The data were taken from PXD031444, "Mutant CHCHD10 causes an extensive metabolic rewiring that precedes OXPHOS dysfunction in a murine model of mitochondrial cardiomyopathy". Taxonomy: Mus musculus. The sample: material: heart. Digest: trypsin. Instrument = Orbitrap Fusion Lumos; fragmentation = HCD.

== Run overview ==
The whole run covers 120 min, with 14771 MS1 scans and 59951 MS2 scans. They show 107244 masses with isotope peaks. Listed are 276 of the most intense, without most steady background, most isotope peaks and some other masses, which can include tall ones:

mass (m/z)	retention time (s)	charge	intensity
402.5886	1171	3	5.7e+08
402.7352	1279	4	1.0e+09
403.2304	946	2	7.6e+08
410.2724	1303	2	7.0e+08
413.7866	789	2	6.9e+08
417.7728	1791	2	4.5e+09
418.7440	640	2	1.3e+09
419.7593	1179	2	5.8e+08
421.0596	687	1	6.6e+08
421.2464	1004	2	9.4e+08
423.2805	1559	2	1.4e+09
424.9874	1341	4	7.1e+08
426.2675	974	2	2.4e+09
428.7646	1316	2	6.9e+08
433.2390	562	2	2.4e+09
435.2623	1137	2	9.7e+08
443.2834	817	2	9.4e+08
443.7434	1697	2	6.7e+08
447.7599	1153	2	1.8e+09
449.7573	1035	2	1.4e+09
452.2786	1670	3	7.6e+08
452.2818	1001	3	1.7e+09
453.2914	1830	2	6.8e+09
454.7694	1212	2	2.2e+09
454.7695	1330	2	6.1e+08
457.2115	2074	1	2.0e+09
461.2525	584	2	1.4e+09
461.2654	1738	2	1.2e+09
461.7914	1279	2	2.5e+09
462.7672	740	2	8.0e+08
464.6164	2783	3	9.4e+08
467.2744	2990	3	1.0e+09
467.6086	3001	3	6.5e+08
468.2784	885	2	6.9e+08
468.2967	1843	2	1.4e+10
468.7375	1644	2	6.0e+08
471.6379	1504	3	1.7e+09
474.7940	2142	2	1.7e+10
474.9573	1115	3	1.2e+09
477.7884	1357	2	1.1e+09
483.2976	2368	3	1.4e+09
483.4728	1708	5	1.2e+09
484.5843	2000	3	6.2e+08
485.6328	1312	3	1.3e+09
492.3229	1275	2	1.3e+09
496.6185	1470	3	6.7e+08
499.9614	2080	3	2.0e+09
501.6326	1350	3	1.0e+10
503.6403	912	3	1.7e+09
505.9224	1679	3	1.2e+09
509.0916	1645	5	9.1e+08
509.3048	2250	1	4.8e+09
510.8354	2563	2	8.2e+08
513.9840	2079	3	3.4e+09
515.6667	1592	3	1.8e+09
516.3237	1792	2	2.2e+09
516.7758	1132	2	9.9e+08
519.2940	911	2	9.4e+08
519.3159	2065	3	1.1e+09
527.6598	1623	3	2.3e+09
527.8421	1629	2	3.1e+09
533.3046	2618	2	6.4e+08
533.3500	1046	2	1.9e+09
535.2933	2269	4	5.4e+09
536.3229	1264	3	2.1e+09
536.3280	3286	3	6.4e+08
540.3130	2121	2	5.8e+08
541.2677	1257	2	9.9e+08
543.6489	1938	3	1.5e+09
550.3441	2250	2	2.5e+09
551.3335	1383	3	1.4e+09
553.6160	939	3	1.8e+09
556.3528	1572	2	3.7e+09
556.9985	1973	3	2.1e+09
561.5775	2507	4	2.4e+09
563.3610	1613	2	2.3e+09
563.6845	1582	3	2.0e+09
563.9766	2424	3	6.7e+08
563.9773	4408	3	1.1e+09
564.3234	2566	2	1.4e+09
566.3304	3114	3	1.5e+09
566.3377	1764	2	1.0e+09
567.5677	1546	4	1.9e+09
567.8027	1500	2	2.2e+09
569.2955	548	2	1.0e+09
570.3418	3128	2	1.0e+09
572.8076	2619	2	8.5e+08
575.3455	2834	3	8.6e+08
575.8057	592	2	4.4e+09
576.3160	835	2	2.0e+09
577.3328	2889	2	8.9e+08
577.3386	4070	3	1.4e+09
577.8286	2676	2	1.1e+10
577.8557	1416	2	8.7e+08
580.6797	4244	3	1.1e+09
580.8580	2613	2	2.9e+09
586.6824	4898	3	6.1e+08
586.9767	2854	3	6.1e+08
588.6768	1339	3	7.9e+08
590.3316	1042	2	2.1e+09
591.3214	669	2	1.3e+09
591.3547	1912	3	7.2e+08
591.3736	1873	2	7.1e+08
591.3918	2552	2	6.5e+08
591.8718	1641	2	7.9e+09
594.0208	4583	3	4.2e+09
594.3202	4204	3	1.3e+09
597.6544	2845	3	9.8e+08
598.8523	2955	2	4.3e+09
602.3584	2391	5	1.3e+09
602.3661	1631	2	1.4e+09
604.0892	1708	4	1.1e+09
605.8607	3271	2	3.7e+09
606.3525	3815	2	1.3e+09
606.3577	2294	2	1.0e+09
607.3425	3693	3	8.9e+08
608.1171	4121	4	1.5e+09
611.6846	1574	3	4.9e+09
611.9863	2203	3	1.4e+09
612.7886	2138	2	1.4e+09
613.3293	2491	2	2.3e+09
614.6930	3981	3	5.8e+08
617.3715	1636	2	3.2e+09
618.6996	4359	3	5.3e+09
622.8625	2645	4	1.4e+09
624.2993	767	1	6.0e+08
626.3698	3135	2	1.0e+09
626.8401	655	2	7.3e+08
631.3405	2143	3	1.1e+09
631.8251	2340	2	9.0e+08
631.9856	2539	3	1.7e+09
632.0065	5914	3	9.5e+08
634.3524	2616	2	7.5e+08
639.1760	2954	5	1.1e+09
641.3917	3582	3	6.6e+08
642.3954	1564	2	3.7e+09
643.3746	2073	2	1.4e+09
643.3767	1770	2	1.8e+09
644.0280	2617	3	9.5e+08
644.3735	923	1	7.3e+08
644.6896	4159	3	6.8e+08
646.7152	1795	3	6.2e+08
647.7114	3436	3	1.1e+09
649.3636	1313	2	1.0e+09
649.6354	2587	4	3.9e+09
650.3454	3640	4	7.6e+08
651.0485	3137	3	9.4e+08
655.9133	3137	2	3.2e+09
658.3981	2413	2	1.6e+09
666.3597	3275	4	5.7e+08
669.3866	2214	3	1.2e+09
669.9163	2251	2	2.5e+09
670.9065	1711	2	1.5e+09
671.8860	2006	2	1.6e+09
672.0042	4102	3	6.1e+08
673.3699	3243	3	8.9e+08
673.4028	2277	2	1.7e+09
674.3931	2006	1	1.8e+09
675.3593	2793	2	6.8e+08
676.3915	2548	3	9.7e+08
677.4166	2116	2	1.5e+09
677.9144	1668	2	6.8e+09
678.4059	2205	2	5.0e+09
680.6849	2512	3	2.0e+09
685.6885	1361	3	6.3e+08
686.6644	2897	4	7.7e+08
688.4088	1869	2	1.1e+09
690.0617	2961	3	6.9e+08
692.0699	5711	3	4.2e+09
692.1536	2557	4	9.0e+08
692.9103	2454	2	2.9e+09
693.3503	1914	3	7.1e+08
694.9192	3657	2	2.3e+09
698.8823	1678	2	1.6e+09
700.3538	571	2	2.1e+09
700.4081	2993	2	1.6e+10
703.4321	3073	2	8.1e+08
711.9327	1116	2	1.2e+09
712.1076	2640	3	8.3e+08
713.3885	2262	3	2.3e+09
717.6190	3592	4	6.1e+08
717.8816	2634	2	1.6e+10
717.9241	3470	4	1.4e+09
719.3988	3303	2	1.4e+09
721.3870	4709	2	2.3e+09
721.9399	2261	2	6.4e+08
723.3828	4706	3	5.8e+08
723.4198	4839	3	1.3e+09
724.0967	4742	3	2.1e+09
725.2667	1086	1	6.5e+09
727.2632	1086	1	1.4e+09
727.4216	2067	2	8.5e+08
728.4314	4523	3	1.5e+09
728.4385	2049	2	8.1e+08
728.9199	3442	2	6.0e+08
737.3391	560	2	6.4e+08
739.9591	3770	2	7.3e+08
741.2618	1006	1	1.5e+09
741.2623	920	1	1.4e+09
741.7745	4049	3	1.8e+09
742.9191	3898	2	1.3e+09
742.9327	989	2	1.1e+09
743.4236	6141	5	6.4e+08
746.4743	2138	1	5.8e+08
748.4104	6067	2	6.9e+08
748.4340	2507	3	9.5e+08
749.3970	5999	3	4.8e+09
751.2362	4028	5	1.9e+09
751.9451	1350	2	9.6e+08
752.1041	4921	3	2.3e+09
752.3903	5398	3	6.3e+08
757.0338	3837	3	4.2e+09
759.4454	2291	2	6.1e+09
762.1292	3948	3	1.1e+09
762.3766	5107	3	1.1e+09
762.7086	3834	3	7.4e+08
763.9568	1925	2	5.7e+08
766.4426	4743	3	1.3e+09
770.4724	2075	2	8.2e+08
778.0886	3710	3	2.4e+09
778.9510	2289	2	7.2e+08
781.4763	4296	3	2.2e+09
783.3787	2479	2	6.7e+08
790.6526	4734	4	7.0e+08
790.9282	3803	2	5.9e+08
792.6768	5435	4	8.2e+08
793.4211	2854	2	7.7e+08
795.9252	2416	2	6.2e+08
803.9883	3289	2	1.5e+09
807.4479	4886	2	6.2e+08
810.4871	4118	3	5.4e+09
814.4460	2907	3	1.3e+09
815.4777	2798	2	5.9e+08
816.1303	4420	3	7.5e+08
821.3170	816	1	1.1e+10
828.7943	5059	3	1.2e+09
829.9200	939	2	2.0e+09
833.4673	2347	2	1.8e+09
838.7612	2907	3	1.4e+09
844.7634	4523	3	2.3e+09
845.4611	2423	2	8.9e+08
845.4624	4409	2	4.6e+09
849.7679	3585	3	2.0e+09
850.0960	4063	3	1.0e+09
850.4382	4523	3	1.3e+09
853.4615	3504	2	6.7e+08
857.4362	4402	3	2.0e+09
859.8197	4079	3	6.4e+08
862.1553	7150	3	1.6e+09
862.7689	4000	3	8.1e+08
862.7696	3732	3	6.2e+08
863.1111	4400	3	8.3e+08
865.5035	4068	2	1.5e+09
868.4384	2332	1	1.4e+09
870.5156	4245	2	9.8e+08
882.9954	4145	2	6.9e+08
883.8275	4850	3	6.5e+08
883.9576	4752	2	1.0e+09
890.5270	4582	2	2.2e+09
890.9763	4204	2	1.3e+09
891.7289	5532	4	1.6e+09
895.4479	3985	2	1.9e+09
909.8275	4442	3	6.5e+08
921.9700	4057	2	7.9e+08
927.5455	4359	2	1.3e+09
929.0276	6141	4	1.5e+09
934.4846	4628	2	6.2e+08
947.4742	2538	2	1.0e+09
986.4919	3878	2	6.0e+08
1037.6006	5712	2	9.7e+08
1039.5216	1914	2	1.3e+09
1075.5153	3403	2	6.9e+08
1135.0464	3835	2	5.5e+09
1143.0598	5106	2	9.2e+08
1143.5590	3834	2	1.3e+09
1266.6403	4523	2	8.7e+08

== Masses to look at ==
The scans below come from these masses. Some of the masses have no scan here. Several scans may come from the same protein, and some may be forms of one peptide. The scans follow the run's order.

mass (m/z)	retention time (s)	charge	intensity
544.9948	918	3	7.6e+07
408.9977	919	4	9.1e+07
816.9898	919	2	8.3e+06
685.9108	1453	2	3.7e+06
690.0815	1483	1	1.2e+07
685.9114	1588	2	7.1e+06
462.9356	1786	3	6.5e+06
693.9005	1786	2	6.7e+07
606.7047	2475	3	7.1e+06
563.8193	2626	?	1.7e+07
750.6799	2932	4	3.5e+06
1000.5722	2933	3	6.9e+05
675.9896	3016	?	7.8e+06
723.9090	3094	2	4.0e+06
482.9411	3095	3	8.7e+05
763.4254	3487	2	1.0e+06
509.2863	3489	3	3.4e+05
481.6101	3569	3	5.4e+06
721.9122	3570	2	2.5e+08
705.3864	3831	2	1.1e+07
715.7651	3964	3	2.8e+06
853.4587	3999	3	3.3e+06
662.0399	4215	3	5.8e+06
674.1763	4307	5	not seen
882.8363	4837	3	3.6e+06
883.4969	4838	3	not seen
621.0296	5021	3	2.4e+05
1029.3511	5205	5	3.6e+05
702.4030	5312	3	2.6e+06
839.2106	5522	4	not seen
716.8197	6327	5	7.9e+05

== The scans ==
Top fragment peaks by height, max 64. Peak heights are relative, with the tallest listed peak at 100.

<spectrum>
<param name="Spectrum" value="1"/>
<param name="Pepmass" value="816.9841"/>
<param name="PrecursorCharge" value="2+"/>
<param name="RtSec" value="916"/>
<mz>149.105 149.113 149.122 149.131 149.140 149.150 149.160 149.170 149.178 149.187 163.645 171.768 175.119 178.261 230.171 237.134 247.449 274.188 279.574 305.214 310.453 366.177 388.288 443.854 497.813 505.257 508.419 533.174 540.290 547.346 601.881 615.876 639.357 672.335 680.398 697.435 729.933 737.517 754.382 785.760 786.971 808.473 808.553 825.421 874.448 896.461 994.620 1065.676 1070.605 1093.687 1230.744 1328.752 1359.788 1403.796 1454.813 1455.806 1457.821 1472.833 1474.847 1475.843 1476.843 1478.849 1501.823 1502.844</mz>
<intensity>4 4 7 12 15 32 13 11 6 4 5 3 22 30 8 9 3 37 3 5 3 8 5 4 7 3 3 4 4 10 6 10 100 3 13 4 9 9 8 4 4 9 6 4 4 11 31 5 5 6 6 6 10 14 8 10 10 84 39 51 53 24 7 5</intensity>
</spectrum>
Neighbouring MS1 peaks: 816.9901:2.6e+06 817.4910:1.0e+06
Proposed peptide: [TMTpro]-K[TMTpro]AADVHEVR - 90%
From: Pyruvate kinase PKM (Pkm, P52480)
Ion assignments: y1 = 175.119, y2 = 274.188, y4 = 540.290, y5 = 639.357, y6 = 754.382, y7 = 825.421, y8 = 896.461, b1 = 737.517, b2 = 808.553, b4 = 994.620, b4++ = 497.813, b5 = 1093.687, b5++ = 547.346, b6 = 1230.744, b6++ = 615.876, b7 = 1359.788, b7++ = 680.398, b8++ = 729.933, precursor-NH3++ = 808.473, int(VHE) = 366.177, cleaved tag = 305.214

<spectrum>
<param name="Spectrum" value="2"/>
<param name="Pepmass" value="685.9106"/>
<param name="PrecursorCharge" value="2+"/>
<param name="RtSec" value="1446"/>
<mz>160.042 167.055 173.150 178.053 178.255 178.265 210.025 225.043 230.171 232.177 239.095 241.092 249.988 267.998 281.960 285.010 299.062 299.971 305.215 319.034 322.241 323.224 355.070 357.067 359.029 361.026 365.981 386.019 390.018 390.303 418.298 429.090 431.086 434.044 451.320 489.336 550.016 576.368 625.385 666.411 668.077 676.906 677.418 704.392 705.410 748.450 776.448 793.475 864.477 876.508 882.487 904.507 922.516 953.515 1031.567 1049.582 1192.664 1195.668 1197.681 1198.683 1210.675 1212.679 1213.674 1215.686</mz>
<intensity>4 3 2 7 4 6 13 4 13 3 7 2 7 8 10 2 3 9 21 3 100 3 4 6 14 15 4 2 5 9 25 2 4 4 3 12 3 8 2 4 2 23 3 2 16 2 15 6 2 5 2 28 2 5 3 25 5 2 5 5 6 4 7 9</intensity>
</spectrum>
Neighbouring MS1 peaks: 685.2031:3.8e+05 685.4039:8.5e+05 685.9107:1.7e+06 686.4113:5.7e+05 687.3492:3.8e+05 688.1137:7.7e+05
Proposed peptide: [TMTpro]-LASESQK[TMTpro] - 40% or [TMTpro]-LSAESQK[TMTpro] - 35%
The order of two neighbouring residues is in doubt.
Ion assignments, assuming the first: y1 = 451.320, y3 = 666.411, y5 = 882.487, y6 = 953.515, b1 = 418.298, b2 = 489.336, b3 = 576.368, b4 = 705.410, y5-H2O = 864.477, a1 = 390.303, a4 = 677.418, precursor-H2O++ = 676.906, cleaved tag = 305.215

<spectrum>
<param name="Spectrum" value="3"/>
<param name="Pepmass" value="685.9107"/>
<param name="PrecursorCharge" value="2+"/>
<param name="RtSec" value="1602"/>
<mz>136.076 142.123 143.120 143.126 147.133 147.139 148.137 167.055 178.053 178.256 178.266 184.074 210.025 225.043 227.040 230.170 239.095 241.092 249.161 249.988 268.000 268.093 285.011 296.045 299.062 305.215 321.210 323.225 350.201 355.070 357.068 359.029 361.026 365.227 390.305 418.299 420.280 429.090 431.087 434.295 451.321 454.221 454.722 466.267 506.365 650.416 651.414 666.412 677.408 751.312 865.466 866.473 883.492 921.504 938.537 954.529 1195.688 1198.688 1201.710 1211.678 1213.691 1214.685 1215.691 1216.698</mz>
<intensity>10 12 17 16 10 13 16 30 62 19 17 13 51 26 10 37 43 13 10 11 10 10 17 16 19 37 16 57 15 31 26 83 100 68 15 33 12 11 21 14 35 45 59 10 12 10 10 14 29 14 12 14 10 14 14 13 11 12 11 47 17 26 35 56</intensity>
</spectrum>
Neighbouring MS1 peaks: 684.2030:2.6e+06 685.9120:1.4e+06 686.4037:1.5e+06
Proposed peptide: [TMTpro]-LSAESQK[TMTpro] - 90%
From: Coiled-coil domain-containing protein 18 (Ccdc18, Q640L5)
Ion assignments: y1 = 451.321, y3 = 666.412, y5 = 866.473, b1 = 418.299, y1-NH3 = 434.295, a1 = 390.305, precursor-NH3++ = 677.408, cleaved tag = 305.215

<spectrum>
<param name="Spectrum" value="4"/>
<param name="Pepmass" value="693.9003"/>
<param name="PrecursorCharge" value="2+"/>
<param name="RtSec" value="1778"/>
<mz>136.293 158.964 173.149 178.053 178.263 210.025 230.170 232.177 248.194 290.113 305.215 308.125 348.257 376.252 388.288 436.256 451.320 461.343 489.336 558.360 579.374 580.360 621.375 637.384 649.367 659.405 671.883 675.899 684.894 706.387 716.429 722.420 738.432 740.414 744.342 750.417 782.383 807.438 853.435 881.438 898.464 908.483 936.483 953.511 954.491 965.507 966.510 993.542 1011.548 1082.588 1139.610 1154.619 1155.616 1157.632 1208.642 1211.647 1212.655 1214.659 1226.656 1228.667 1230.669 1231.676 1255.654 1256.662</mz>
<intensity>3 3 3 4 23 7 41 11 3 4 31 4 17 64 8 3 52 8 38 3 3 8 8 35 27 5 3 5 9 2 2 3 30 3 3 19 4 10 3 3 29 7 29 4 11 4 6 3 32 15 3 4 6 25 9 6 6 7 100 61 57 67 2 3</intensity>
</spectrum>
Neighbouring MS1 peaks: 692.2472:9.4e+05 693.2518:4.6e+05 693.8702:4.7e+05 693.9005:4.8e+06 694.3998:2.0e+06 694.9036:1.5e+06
Proposed peptide: [TMTpro]-ALC[Carbamidomethyl]TGEK[TMTpro] - 99%
From: Peptidyl-prolyl cis-trans isomerase F, mitochondrial (Ppif, Q99KR7) (or a close relative)
Ion assignments: y1 = 451.320, y2 = 580.360, y3 = 637.384, y4 = 738.432, y5 = 898.464, y6 = 1011.548, b1 = 376.252, b2 = 489.336, b3 = 649.367, b4 = 750.417, b5 = 807.438, b6 = 936.483, y5-NH3 = 881.438, y6-H2O = 993.542, a1 = 348.257, a2 = 461.343, a3 = 621.375, a4 = 722.420, a6 = 908.483, precursor-H2O++ = 684.894, cleaved tag = 305.215

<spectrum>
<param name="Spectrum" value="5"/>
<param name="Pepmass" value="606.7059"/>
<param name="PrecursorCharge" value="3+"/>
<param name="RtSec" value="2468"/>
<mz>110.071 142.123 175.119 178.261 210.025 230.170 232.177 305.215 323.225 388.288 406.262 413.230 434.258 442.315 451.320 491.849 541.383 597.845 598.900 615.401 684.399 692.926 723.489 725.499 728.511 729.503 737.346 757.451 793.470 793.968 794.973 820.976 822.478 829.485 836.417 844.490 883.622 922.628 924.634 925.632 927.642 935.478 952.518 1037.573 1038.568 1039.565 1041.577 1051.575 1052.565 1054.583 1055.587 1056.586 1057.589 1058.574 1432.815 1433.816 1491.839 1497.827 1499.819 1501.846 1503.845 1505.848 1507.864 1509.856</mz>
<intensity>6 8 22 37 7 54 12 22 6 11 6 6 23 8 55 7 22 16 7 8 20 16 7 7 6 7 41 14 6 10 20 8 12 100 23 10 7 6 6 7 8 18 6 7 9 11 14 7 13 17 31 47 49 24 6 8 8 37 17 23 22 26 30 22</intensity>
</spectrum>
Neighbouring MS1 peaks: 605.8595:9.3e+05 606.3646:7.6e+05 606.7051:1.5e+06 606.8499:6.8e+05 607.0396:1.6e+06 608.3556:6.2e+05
Proposed peptide: [TMTpro]-EGMDVVK[TMTpro]K[TMTpro] - 99%
From: Peptidyl-prolyl cis-trans isomerase F, mitochondrial (Ppif, Q99KR7)
Ion assignments: y1 = 451.320, y2 = 883.622, y2++ = 442.315, y3++ = 491.849, y4++ = 541.383, y5++ = 598.900, y7++ = 692.926, b1 = 434.258, b4 = 737.346, b5 = 836.417, b6 = 935.478, b7++ = 684.399, a1 = 406.262, cleaved tag = 305.215

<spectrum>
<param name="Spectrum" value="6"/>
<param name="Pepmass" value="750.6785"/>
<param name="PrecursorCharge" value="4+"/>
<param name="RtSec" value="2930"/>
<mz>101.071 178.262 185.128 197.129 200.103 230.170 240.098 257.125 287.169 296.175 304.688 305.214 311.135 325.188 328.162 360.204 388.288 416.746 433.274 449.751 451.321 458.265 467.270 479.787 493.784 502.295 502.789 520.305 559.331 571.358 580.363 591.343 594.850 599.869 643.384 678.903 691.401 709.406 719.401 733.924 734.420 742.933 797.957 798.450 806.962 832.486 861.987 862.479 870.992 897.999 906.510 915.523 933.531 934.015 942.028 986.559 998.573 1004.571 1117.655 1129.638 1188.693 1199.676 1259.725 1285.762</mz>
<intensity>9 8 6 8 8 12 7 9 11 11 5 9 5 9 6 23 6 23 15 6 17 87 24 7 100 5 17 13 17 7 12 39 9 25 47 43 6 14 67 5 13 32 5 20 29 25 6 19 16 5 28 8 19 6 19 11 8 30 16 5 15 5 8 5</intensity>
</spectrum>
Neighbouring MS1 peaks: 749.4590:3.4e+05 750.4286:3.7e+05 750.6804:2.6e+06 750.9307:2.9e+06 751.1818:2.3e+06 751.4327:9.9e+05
Proposed peptide: [TMTpro]-QSAQLTALAAQQQASGK[TMTpro]EEK[TMTpro] - 99%
From: Synapse-associated protein 1 (Syap1, Q9D5V6)
Ion assignments: y1 = 451.321, y2 = 580.363, y3 = 709.406, y4++ = 571.358, y5++ = 599.869, y6 = 1285.762, y6++ = 643.384, y7++ = 678.903, y8++ = 742.933, y9++ = 806.962, y10++ = 870.992, y11++ = 906.510, y12++ = 942.028, y13++ = 998.573, b1 = 433.274, b2 = 520.305, b3 = 591.343, b4 = 719.401, b5 = 832.486, b6 = 933.531, b7 = 1004.571, b8 = 1117.655, b9 = 1188.693, b10 = 1259.725, y3-H2O = 691.401, y8-H2O++ = 733.924, y8-NH3++ = 734.420, y9-H2O++ = 797.957, y9-NH3++ = 798.450, y10-H2O++ = 861.987, y10-NH3++ = 862.479, y11-NH3++ = 897.999, b2-H2O = 502.295, b6-H2O = 915.523, b7-H2O = 986.559, int(AL) = 185.128, int(AQ) = 200.103, int(QQ) = 257.125, int(AQQ) = 328.162, imm(Q) = 101.071, cleaved tag = 305.214

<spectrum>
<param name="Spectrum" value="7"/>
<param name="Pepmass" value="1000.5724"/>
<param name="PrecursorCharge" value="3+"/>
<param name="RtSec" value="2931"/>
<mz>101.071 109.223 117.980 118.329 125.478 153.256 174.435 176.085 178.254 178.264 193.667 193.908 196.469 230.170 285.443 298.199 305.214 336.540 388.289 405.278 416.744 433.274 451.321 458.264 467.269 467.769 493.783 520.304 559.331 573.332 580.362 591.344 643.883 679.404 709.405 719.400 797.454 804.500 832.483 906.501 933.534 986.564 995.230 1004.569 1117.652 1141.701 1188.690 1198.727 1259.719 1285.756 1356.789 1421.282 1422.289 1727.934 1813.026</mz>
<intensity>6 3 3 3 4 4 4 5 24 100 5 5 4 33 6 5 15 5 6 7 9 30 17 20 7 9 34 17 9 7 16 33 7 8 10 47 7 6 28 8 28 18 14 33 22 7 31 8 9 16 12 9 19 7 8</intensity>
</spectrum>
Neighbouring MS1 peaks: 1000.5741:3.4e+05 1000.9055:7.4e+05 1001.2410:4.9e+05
The same neutral mass as scan 6, at another charge and at about the same time. The peaks in common include scan 6's b8, b9, b10, y1, y2, y3, y6 and y11++.
Proposed peptide: [TMTpro]-QSAQLTALAAQQQASGK[TMTpro]EEK[TMTpro] - 99%
From: Synapse-associated protein 1 (Syap1, Q9D5V6)
Ion assignments: y1 = 451.321, y2 = 580.362, y3 = 709.405, y4 = 1141.701, y5 = 1198.727, y6 = 1285.756, y7 = 1356.789, y11++ = 906.501, b1 = 433.274, b2 = 520.304, b3 = 591.344, b4 = 719.400, b5 = 832.483, b6 = 933.534, b7 = 1004.569, b8 = 1117.652, b9 = 1188.690, b10 = 1259.719, b3-H2O = 573.332, b7-H2O = 986.564, a1 = 405.278, imm(Q) = 101.071, cleaved tag = 305.214

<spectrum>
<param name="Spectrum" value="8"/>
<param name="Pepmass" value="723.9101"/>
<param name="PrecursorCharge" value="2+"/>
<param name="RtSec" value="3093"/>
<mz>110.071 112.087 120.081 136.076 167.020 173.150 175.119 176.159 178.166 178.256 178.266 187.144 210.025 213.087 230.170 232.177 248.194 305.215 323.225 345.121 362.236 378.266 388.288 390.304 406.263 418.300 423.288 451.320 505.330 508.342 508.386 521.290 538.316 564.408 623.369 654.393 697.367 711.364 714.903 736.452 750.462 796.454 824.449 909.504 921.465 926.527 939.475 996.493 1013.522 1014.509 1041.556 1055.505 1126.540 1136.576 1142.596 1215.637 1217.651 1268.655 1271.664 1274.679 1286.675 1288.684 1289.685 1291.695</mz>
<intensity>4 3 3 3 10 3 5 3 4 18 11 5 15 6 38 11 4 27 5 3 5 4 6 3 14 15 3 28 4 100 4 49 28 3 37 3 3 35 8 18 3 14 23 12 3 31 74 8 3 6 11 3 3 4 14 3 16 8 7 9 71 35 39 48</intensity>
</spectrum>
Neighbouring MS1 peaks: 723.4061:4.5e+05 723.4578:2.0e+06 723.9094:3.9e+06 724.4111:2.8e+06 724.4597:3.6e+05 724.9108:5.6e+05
Proposed peptide: [TMTpro]-TDW[Trp->Kynurenin]LDGK[TMTpro] - 90%
From: Peptidyl-prolyl cis-trans isomerase F, mitochondrial (Ppif, Q99KR7) (or a close relative)
Ion assignments: y1 = 451.320, y2 = 508.342, y3 = 623.369, y4 = 736.452, y5 = 926.527, y6 = 1041.556, b1 = 406.263, b2 = 521.290, b3 = 711.364, b4 = 824.449, b5 = 939.475, b6 = 996.493, y5-NH3 = 909.504, b5-H2O = 921.465, a1 = 378.266, a4 = 796.454, precursor-H2O++ = 714.903, cleaved tag = 305.215

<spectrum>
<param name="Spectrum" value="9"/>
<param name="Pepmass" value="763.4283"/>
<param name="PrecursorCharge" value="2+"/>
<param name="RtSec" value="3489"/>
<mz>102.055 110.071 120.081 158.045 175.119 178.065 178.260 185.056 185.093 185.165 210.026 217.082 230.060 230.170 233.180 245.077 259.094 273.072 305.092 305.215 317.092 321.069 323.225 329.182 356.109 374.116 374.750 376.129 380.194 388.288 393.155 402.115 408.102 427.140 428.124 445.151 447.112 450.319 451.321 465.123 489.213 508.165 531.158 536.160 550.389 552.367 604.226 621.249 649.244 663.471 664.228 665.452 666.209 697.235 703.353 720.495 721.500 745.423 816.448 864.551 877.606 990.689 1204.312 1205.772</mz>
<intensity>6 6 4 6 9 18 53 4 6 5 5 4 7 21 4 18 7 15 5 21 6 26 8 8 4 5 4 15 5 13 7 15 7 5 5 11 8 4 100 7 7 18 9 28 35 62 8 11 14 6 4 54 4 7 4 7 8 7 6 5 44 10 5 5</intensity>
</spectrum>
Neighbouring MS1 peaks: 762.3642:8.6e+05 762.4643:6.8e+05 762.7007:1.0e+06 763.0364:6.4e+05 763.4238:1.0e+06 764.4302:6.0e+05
Proposed peptide: C[Carbamidomethyl]C[Carbamidomethyl]SGAIIVLTK[TMTpro] - 99%
From: Pyruvate kinase PKM (Pkm, P52480)
Ion assignments: y1 = 451.321, y2 = 552.367, y3 = 665.452, y5 = 877.606, y6 = 990.689, y9 = 1205.772, b2 = 321.069, b3 = 408.102, b4 = 465.123, b5 = 536.160, b6 = 649.244, b4-H2O = 447.112, a5 = 508.165, a6 = 621.249, int(C[Carbamidomethyl]SG) = 305.092, int(SGAI) = 329.182, int(C[Carbamidomethyl]SGA) = 376.129, cleaved tag = 305.215

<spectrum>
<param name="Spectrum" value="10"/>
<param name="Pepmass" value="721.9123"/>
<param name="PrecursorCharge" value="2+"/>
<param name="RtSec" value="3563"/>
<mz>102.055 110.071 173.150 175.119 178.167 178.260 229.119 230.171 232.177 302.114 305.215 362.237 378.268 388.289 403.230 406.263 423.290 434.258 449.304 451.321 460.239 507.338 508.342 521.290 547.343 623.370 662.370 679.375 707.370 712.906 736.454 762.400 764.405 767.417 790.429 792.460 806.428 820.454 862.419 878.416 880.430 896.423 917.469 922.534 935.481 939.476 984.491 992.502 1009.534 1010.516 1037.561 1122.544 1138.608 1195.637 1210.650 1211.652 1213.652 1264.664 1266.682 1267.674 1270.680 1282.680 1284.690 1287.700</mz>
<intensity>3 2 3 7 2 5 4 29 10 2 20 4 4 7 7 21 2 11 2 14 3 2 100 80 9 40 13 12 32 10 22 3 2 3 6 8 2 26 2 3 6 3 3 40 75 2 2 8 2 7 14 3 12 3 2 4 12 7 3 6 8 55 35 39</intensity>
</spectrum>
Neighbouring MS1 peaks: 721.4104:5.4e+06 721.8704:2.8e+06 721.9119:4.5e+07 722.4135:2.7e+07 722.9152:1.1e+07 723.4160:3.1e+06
Relative to scan 8, this peptide measures about 4.00 Da lighter. Recurring here: scan 8's b1, b2, y1, y2, y3 and y4. Shifted by that mass: scan 8's b3 to 707.370, b4 to 820.454, b5 to 935.481, b6 to 992.502, y5 to 922.534.
Proposed peptide: [TMTpro]-TDWLDGK[TMTpro] - 99%
From: Peptidyl-prolyl cis-trans isomerase F, mitochondrial (Ppif, Q99KR7) (or a close relative)
Ion assignments: y1 = 451.321, y2 = 508.342, y3 = 623.370, y4 = 736.454, y5 = 922.534, y6 = 1037.561, b1 = 406.263, b2 = 521.290, b3 = 707.370, b4 = 820.454, b5 = 935.481, b6 = 992.502, b5-H2O = 917.469, a1 = 378.268, a3 = 679.375, a4 = 792.460, precursor-H2O++ = 712.906, int(LD) = 229.119, int(DW) = 302.114, cleaved tag = 305.215

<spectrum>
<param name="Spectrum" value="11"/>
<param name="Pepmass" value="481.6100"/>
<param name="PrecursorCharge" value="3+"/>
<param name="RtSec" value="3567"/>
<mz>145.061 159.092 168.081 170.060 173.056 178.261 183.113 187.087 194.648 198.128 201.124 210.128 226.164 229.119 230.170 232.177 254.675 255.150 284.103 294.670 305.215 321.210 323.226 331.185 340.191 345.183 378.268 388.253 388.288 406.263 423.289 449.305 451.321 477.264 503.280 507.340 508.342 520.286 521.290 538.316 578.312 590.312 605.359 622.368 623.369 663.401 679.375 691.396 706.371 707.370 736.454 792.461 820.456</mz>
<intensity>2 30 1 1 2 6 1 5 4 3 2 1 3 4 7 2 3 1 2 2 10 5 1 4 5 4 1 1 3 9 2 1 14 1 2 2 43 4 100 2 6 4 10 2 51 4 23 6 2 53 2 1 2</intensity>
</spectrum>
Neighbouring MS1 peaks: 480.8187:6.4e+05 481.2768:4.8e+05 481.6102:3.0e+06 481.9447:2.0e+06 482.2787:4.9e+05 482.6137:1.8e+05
Same neutral mass as scan 10, at another charge and at about the same time. The peaks in common include that scan's b1, b2, b3, b4, y1, y2, y3 and y4.
Proposed peptide: [TMTpro]-TDWLDGK[TMTpro] - 99%
From: Peptidyl-prolyl cis-trans isomerase F, mitochondrial (Ppif, Q99KR7) (or a close relative)
Ion assignments: y1 = 451.321, y1++ = 226.164, y2 = 508.342, y2++ = 254.675, y3 = 623.369, y4 = 736.454, b1 = 406.263, b2 = 521.290, b3 = 707.370, b4 = 820.456, y3-H2O = 605.359, b2-H2O = 503.280, a1 = 378.268, a3 = 679.375, a4 = 792.461, int(DG-CO) = 145.061, int(DG) = 173.056, int(LD-CO) = 201.124, int(LD) = 229.119, imm(W) = 159.092, cleaved tag = 305.215

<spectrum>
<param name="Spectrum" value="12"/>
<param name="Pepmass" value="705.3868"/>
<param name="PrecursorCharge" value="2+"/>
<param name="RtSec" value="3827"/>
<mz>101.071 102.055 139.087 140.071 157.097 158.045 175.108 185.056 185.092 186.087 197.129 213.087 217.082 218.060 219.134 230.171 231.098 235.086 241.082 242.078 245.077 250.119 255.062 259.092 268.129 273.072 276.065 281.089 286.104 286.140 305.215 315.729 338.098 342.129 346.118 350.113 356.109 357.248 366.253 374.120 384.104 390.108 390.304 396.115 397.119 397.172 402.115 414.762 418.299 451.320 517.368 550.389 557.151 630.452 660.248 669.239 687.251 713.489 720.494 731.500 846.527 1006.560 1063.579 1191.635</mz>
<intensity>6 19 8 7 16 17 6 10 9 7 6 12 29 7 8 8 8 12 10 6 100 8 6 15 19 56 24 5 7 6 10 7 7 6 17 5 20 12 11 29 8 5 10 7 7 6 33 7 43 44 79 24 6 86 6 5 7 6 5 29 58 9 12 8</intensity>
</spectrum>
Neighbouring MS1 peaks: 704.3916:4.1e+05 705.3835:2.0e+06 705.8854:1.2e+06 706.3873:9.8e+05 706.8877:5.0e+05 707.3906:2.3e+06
Proposed peptide: [TMTpro]-IVITDC[Carbamidomethyl]GQLS - 99%
From: Peptidyl-prolyl cis-trans isomerase F, mitochondrial (Ppif, Q99KR7)
Ion assignments: y2 = 219.134, b1 = 418.299, b2 = 517.368, b3 = 630.452, b4 = 731.500, b5 = 846.527, b6 = 1006.560, b7 = 1063.579, b8 = 1191.635, b4-H2O = 713.489, a1 = 390.304, int(C[Carbamidomethyl]GQ) = 346.118, imm(Q) = 101.071, cleaved tag = 305.215

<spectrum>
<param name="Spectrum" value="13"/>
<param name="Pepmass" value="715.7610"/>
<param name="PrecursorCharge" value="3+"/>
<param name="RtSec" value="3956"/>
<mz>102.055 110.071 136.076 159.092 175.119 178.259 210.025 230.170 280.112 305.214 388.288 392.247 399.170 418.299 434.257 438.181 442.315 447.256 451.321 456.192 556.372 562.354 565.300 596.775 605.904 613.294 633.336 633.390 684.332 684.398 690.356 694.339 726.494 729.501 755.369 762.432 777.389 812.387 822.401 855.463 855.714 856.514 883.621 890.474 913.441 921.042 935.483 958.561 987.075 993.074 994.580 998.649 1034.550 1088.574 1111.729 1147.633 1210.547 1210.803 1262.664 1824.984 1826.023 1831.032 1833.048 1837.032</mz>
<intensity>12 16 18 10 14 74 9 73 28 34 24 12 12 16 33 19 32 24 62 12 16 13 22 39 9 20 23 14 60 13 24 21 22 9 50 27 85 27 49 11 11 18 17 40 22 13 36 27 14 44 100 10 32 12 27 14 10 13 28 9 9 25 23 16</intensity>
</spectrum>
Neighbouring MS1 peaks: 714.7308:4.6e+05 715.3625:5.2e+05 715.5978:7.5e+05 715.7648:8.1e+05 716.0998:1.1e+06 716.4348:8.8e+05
Proposed peptide: [TMTpro]-EMEQLVLDK[TMTpro]K[TMTpro] - 90%
From: Synapse-associated protein 1 (Syap1, Q9D5V6)
Ion assignments: y1 = 451.321, y2 = 883.621, y2++ = 442.315, y3 = 998.649, y4 = 1111.729, y4++ = 556.372, y5 = 1210.803, y5++ = 605.904, y9++ = 856.514, b1 = 434.257, b2 = 565.300, b3 = 694.339, b4 = 822.401, b5 = 935.483, b6 = 1034.550, b7 = 1147.633, b8 = 1262.664, imm(E) = 102.055, cleaved tag = 305.214

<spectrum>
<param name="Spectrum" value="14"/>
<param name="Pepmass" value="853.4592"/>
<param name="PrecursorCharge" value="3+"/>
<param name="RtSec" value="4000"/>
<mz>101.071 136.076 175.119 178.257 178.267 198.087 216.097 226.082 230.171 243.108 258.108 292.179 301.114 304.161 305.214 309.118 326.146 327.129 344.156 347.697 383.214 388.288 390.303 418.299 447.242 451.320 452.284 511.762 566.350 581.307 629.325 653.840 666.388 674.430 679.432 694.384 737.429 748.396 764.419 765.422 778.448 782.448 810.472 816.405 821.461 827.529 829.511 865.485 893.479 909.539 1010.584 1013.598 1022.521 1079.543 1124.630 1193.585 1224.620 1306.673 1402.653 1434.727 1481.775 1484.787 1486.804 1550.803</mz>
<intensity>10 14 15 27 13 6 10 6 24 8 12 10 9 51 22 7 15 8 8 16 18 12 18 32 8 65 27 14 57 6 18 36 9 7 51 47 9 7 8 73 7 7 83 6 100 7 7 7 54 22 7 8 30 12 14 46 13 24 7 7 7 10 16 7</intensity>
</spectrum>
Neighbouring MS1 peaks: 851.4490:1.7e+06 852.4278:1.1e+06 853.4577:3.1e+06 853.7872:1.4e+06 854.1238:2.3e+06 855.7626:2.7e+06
Proposed peptide: [TMTpro]-FNQAQEGNIQNTVMLDK[TMTpro] - 99%
From: Signal transducer and activator of transcription 1 (Stat1, P42225)
Ion assignments: y1 = 451.320, y2 = 566.350, y3 = 679.432, y4 = 810.472, y5 = 909.539, y6 = 1010.584, y7 = 1124.630, b1 = 452.284, b3 = 694.384, b4 = 765.422, b5 = 893.479, b6 = 1022.521, b7 = 1079.543, b8 = 1193.585, b9 = 1306.673, b10 = 1434.727, b4-NH3 = 748.396, a3 = 666.388, a4 = 737.429, a5 = 865.485, int(NT-H2O) = 198.087, int(NT) = 216.097, int(NQ) = 243.108, int(QE) = 258.108, int(EGN) = 301.114, int(QNT-H2O) = 326.146, int(QNT) = 344.156, imm(Q) = 101.071, cleaved tag = 305.214

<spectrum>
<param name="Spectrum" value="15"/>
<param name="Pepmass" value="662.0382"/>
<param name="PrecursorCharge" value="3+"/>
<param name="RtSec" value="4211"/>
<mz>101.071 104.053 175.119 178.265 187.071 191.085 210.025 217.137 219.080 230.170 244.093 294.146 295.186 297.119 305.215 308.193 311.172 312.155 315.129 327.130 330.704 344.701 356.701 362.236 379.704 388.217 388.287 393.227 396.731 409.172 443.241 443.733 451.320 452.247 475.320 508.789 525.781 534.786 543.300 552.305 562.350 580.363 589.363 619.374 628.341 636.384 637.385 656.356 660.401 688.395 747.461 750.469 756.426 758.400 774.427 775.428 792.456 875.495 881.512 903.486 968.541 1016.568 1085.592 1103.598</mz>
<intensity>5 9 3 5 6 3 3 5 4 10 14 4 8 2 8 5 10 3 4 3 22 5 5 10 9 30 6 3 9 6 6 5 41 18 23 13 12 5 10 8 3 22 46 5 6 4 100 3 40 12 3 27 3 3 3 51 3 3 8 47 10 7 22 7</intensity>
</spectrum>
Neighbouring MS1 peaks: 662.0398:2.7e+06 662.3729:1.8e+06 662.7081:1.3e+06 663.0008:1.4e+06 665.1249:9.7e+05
Proposed peptide: [TMTpro]-GLNADQLSMLGEK[TMTpro] - 99%
From: Signal transducer and activator of transcription 1 (Stat1, P42225)
Ion assignments: y1 = 451.320, y2 = 580.363, y3 = 637.385, y4 = 750.469, y5 = 881.512, y6 = 968.541, b1 = 362.236, b2 = 475.320, b3 = 589.363, b4 = 660.401, b5 = 775.428, b6 = 903.486, b7 = 1016.568, b8 = 1103.598, y2-H2O = 562.350, y3-H2O = 619.374, b5-NH3 = 758.400, b8-H2O = 1085.592, a6 = 875.495, int(AD) = 187.071, int(SM-CO) = 191.085, int(SM) = 219.080, int(DQ) = 244.093, int(ADQ) = 315.129, imm(Q) = 101.071, imm(M) = 104.053, cleaved tag = 305.215

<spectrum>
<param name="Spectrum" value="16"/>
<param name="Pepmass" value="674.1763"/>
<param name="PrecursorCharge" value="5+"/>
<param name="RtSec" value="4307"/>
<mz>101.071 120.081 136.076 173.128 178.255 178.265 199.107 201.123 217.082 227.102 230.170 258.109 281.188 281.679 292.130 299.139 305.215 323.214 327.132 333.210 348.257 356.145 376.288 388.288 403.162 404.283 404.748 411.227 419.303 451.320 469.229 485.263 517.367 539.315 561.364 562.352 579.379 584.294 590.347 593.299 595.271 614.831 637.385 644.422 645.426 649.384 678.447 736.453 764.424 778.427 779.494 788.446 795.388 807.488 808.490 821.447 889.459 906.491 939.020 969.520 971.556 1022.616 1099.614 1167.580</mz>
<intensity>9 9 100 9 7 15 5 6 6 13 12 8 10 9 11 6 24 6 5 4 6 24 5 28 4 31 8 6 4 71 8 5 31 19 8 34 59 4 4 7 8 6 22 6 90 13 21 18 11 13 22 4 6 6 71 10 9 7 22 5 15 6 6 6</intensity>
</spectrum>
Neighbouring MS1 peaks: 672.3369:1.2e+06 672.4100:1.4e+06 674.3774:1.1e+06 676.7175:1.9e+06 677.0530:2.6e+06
Proposed peptide: [TMTpro]-VLQYYQESEK[TMTpro]PEELGSVTVQK[TMTpro] - 99%
From: Mitochondrial carrier homolog 2 (Mtch2, Q791V5)
Ion assignments: y1 = 451.320, y2 = 579.379, y3 = 678.447, y4 = 779.494, y7 = 1022.616, b1 = 404.283, b2 = 517.367, b3 = 645.426, b4 = 808.490, b5 = 971.556, b6 = 1099.614, b10++ = 939.020, y2-H2O = 561.364, y2-NH3 = 562.352, y2-NH3++ = 281.679, a1 = 376.288, int(VT-CO) = 173.128, int(PE-CO) = 199.107, int(VT) = 201.123, int(ES) = 217.082, int(PE) = 227.102, int(QE) = 258.109, int(QY) = 292.130, int(YY-CO) = 299.139, int(YY) = 327.132, int(PEE) = 356.145, int(PEEL) = 469.229, int(SEK[TMTpro]) = 649.384, int(ESEK[TMTpro]) = 778.427, int(EK[TMTpro]PE) = 788.446, imm(Q) = 101.071, imm(Y) = 136.076, cleaved tag = 305.215
Probable second peptide in the scan: [TMTpro]-SFPQGFDTVVGEK[TMTpro] (3+, m/z 673.71): b2 = 539.315, y3 = 637.385, y4 = 736.453, b4 = 764.424, b5 = 821.447

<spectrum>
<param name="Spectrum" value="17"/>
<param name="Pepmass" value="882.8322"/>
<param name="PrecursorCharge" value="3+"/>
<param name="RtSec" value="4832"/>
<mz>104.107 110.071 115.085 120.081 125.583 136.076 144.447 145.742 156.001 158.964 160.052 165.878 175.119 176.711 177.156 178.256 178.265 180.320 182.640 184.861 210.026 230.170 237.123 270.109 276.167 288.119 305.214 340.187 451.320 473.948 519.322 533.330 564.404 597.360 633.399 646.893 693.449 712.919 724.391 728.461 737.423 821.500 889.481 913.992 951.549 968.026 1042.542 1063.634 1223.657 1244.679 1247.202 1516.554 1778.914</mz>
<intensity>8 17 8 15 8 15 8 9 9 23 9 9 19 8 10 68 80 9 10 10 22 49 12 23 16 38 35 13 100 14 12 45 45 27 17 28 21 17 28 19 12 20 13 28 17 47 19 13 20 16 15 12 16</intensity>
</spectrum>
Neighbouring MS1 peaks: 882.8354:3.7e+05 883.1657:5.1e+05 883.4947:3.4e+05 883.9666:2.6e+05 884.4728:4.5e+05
Proposed peptide: [TMTpro]-NVK[TMTpro]DQVMC[Carbamidomethyl]IEQEIK[TMTpro] - 99%
From: Signal transducer and activator of transcription 1 (Stat1, P42225)
Ion assignments: y1 = 451.320, y2 = 564.404, y3 = 693.449, y4 = 821.500, y6 = 1063.634, y7 = 1223.657, b4++ = 533.330, b5++ = 597.360, b6++ = 646.893, cleaved tag = 305.214

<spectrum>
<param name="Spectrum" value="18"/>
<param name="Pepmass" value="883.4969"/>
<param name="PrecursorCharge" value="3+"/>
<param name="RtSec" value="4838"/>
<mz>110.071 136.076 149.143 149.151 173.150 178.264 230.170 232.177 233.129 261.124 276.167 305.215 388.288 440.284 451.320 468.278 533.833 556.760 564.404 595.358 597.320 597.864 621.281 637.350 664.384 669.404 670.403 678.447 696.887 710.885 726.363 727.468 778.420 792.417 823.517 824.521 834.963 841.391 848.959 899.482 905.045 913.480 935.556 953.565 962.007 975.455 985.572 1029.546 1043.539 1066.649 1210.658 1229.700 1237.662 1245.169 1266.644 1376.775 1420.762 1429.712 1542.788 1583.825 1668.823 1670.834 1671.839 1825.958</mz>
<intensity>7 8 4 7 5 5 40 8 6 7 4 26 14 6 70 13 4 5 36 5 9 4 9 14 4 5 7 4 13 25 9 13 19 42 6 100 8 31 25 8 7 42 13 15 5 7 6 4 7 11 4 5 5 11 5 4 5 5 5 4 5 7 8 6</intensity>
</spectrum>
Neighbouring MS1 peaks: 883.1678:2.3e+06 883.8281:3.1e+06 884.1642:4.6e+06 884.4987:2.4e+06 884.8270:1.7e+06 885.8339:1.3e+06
Proposed peptide: none found

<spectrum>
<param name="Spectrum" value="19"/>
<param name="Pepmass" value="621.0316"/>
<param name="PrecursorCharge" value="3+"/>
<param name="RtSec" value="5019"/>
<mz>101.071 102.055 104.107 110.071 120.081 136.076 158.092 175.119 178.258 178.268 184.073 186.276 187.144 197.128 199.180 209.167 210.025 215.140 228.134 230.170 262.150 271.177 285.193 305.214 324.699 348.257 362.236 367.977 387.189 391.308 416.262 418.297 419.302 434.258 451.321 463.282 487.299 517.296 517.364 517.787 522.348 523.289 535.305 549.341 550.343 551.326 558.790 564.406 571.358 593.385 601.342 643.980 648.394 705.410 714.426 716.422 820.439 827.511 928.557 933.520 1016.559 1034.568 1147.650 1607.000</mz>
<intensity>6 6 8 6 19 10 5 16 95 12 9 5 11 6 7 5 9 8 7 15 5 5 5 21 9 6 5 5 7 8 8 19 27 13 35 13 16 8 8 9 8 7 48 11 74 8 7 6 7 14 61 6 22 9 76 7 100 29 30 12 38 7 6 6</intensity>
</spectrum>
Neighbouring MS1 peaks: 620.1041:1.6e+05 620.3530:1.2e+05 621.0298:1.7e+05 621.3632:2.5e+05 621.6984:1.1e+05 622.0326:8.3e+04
Proposed peptide: [TMTpro]-ETIGDLTILNAQLR - 99%
From: Contactin-2 (Cntn2, Q61330)
Ion assignments: y1 = 175.119, y3 = 416.262, y4 = 487.299, y5 = 601.342, y6 = 714.426, y7 = 827.511, y8 = 928.557, b1 = 434.258, b2 = 535.305, b3 = 648.394, b4 = 705.410, b5 = 820.439, b6 = 933.520, b7 = 1034.568, b8 = 1147.650, y1-NH3 = 158.092, y2-NH3 = 271.177, b2-H2O = 517.296, b7-H2O = 1016.559, int(TI-CO) = 187.144, int(TI-H2O) = 197.128, int(TI) = 215.140, int(LN) = 228.134, int(TIGD) = 387.189, imm(Q) = 101.071, imm(E) = 102.055, cleaved tag = 305.214

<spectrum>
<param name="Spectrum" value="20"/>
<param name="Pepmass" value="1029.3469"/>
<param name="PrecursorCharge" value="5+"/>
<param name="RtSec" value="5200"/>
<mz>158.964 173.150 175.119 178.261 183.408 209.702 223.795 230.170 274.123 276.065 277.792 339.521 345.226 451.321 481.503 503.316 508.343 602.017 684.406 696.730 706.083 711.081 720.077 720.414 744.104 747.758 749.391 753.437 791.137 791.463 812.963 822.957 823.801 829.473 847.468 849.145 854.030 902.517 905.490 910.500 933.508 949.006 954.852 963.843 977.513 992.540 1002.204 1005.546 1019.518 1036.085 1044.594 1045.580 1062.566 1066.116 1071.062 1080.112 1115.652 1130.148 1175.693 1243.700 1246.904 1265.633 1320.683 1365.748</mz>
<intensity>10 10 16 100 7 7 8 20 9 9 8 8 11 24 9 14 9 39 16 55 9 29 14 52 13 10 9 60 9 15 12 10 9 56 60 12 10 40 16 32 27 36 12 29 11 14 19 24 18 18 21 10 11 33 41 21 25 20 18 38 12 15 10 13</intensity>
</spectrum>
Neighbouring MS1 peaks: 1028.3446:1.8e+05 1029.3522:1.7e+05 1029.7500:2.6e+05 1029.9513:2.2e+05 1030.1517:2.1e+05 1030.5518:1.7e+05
Proposed peptide: [TMTpro]-K[TMTpro]PRPTRAEGSDVANAVLDGADC[Carbamidomethyl]IMLSGETAK[TMTpro]GDYPLEAVR - 90%
From: Pyruvate kinase PKM (Pkm, P52480)
Ion assignments: y1 = 175.119, y3 = 345.226, y6 = 684.406, y7 = 847.468, y9 = 1019.518, y14++ = 905.490, y15++ = 949.006, y16++ = 1005.546, y17++ = 1071.062, b11++ = 902.517, b11+++ = 602.017, b14++ = 1044.594, b14+++ = 696.730, b15++ = 1080.112, b15+++ = 720.414, b16+++ = 753.437, b17+++ = 791.137, b18++ = 1243.700, b18+++ = 829.473, b21+++ = 910.500, b22+++ = 963.843, y17-NH3++ = 1062.566, b14-NH3++ = 1036.085, int(C[Carbamidomethyl]I) = 274.123, int(DC[Carbamidomethyl]) = 276.065

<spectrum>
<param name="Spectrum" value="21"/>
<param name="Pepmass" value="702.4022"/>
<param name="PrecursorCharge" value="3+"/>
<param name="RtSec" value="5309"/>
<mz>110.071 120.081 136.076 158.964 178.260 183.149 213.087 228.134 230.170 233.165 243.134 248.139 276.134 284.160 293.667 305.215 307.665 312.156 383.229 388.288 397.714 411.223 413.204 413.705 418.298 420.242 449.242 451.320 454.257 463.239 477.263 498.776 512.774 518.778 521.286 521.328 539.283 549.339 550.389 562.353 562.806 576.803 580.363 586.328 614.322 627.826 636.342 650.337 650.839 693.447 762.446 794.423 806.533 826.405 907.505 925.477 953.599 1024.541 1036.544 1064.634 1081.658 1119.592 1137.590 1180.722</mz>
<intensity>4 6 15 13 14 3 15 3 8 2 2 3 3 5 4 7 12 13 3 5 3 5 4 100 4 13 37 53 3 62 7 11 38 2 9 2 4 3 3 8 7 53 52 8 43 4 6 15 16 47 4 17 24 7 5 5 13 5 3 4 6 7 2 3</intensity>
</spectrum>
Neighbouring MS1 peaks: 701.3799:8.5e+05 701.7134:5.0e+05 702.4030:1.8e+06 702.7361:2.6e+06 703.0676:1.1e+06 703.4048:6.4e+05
Proposed peptide: [TMTpro]-N[Deamidated]GHPDVVQFLLEK[TMTpro] - 99%
From: NAD-capped RNA hydrolase NUDT12 (Nudt12, Q9DCN1)
Ion assignments: y1 = 451.320, y2 = 580.363, y3 = 693.447, y4 = 806.533, y5 = 953.599, y6 = 1081.658, y7 = 1180.722, b1 = 420.242, b2 = 477.263, b3 = 614.322, b3++ = 307.665, b5 = 826.405, b5++ = 413.705, b6 = 925.477, b6++ = 463.239, b7 = 1024.541, b7++ = 512.774, b8++ = 576.803, b9++ = 650.337, y2-H2O = 562.353, y6-NH3 = 1064.634, a3 = 586.328, int(PD) = 213.087, int(VQ) = 228.134, int(LE) = 243.134, int(QF-CO) = 248.139, int(QF) = 276.134, int(PDV) = 312.156, int(PDVV) = 411.223, int(PDVVQ) = 539.283, imm(H) = 110.071, imm(F) = 120.081, cleaved tag = 305.215, b9++ isotope = 650.839

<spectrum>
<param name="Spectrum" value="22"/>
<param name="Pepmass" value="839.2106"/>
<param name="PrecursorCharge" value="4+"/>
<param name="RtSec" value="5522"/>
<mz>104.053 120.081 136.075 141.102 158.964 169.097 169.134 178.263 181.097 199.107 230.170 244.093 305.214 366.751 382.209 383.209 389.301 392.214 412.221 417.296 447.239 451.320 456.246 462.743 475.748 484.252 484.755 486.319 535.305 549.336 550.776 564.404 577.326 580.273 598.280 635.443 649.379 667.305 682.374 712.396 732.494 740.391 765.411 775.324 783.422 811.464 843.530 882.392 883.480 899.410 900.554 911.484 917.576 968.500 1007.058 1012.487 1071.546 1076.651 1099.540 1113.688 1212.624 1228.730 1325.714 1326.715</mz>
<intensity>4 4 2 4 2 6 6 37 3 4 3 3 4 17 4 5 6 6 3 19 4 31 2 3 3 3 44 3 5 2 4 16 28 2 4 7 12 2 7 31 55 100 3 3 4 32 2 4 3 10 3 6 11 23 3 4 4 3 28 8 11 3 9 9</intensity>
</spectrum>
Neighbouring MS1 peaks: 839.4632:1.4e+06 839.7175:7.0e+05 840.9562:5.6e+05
Proposed peptide: [TMTpro]-TEFTQGMILP[Oxidation]TVNGESVDPVGQPALK[TMTpro] as its M+1 isotope - 98%
From: Activator of 90 kDa heat shock protein ATPase homolog 1 (Ahsa1, Q8BK64)
Ion assignments: y1 = 451.320, y2 = 564.404, y3 = 635.443, y4 = 732.494, y4++ = 366.751, y6 = 917.576, y8 = 1113.688, y9 = 1228.730, b2 = 535.305, b3 = 682.374, b4 = 783.422, b5 = 911.484, b6 = 968.500, b7 = 1099.540, b8 = 1212.624, b9 = 1325.714, y5-NH3 = 843.530, y6-NH3 = 900.554, b4-H2O = 765.411, a5 = 883.480, a7 = 1071.546, int(PVGQ) = 382.209, imm(M) = 104.053, imm(F) = 120.081, cleaved tag = 305.214, b9 isotope = 1326.715

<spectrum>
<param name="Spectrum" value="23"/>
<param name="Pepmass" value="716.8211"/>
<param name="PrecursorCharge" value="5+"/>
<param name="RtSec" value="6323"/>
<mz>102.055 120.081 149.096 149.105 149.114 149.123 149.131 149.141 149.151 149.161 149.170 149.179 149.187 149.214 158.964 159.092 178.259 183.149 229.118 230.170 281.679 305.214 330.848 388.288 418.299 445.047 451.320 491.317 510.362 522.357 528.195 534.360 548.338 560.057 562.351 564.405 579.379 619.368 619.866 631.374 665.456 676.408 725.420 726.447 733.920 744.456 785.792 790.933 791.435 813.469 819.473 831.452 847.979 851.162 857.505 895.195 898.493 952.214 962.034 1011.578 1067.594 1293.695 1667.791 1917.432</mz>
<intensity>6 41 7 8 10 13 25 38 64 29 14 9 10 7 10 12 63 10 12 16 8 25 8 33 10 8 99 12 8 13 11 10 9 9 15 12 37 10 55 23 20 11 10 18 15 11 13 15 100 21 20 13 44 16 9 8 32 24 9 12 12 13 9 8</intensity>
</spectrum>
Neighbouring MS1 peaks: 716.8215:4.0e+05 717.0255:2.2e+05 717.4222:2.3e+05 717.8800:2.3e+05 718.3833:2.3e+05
Proposed peptide: [TMTpro]-SVEEGK[TMTpro]IDDILDK[TMTpro]TILGDFQK[TMTpro] - 99%
From: Synapse-associated protein 1 (Syap1, Q9D5V6)
Ion assignments: y1 = 451.320, y2 = 579.379, y3 = 726.447, y5 = 898.493, y6 = 1011.578, b2 = 491.317, b6++ = 619.866, b7++ = 676.408, b8++ = 733.920, b9++ = 791.435, b10++ = 847.979, b12++ = 962.034, b13+++ = 785.792, b14+++ = 819.473, b18+++ = 952.214, y2-NH3 = 562.351, y2-NH3++ = 281.679, int(VE) = 229.118, int(K[TMTpro]T) = 534.360, int(DK[TMTpro]) = 548.338, imm(E) = 102.055, imm(F) = 120.081, cleaved tag = 305.214

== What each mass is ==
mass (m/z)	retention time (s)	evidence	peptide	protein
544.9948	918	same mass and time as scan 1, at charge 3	[TMTpro]-K[TMTpro]AADVHEVR	Pkm
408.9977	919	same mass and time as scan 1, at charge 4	[TMTpro]-K[TMTpro]AADVHEVR	Pkm
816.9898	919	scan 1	[TMTpro]-K[TMTpro]AADVHEVR	Pkm
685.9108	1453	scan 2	[TMTpro]-LASESQK[TMTpro] (only a guess)	-
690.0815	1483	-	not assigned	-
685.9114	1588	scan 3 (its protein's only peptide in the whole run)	[TMTpro]-LSAESQK[TMTpro]	Ccdc18 (rests on one peptide)
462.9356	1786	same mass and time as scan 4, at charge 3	[TMTpro]-ALC[Carbamidomethyl]TGEK[TMTpro]	Ppif (or a close relative)
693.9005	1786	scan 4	[TMTpro]-ALC[Carbamidomethyl]TGEK[TMTpro]	Ppif (or a close relative)
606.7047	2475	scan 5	[TMTpro]-EGMDVVK[TMTpro]K[TMTpro]	Ppif
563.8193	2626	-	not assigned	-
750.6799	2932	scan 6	[TMTpro]-QSAQLTALAAQQQASGK[TMTpro]EEK[TMTpro]	Syap1
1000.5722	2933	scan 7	[TMTpro]-QSAQLTALAAQQQASGK[TMTpro]EEK[TMTpro]	Syap1
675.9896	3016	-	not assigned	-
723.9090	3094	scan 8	[TMTpro]-TDW[Trp->Kynurenin]LDGK[TMTpro]	Ppif (or a close relative)
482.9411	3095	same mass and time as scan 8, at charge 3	[TMTpro]-TDW[Trp->Kynurenin]LDGK[TMTpro]	Ppif (or a close relative)
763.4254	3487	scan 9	C[Carbamidomethyl]C[Carbamidomethyl]SGAIIVLTK[TMTpro]	Pkm
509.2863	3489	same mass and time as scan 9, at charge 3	C[Carbamidomethyl]C[Carbamidomethyl]SGAIIVLTK[TMTpro]	Pkm
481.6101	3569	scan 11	[TMTpro]-TDWLDGK[TMTpro]	Ppif (or a close relative)
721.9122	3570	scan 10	[TMTpro]-TDWLDGK[TMTpro]	Ppif (or a close relative)
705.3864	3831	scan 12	[TMTpro]-IVITDC[Carbamidomethyl]GQLS	Ppif
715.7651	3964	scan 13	[TMTpro]-EMEQLVLDK[TMTpro]K[TMTpro]	Syap1
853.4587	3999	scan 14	[TMTpro]-FNQAQEGNIQNTVMLDK[TMTpro]	Stat1
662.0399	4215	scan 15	[TMTpro]-GLNADQLSMLGEK[TMTpro]	Stat1
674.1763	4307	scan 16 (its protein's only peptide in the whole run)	[TMTpro]-VLQYYQESEK[TMTpro]PEELGSVTVQK[TMTpro]	Mtch2 (rests on one peptide)
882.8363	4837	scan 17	[TMTpro]-NVK[TMTpro]DQVMC[Carbamidomethyl]IEQEIK[TMTpro]	Stat1
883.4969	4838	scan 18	not assigned	-
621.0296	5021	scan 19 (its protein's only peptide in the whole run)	[TMTpro]-ETIGDLTILNAQLR	Cntn2 (rests on one peptide)
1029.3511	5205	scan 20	[TMTpro]-K[TMTpro]PRPTRAEGSDVANAVLDGADC[Carbamidomethyl]IMLSGETAK[TMTpro]GDYPLEAVR	Pkm
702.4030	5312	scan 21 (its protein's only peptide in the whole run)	[TMTpro]-N[Deamidated]GHPDVVQFLLEK[TMTpro]	Nudt12 (rests on one peptide)
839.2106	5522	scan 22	[TMTpro]-TEFTQGMILP[Oxidation]TVNGESVDPVGQPALK[TMTpro] as its M+1 isotope	Ahsa1
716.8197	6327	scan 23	[TMTpro]-SVEEGK[TMTpro]IDDILDK[TMTpro]TILGDFQK[TMTpro]	Syap1

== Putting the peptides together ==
- Scans 1, 9 and 20: 3 peptides of Pyruvate kinase PKM (Pkm, P52480). These scans cover residues 247-255, 337-376 and 423-433 of its 531 residues.
- Scans 4, 5, 8, 10, 11 and 12: 4 peptides of Peptidyl-prolyl cis-trans isomerase F, mitochondrial (Ppif, Q99KR7). These scans cover residues 79-85, 160-166, 175-182 and 197-206 of its 206 residues. 2 of the peptides could also come from a close relative.
- Scans 6, 7, 13 and 23: 3 peptides of Synapse-associated protein 1 (Syap1, Q9D5V6). These scans cover residues 100-120, 225-244 and 307-316 of its 365 residues.
- Scans 14, 15 and 17: 3 peptides of Signal transducer and activator of transcription 1 (Stat1, P42225). These scans cover residues 122-138, 148-161 and 513-525 of its 749 residues.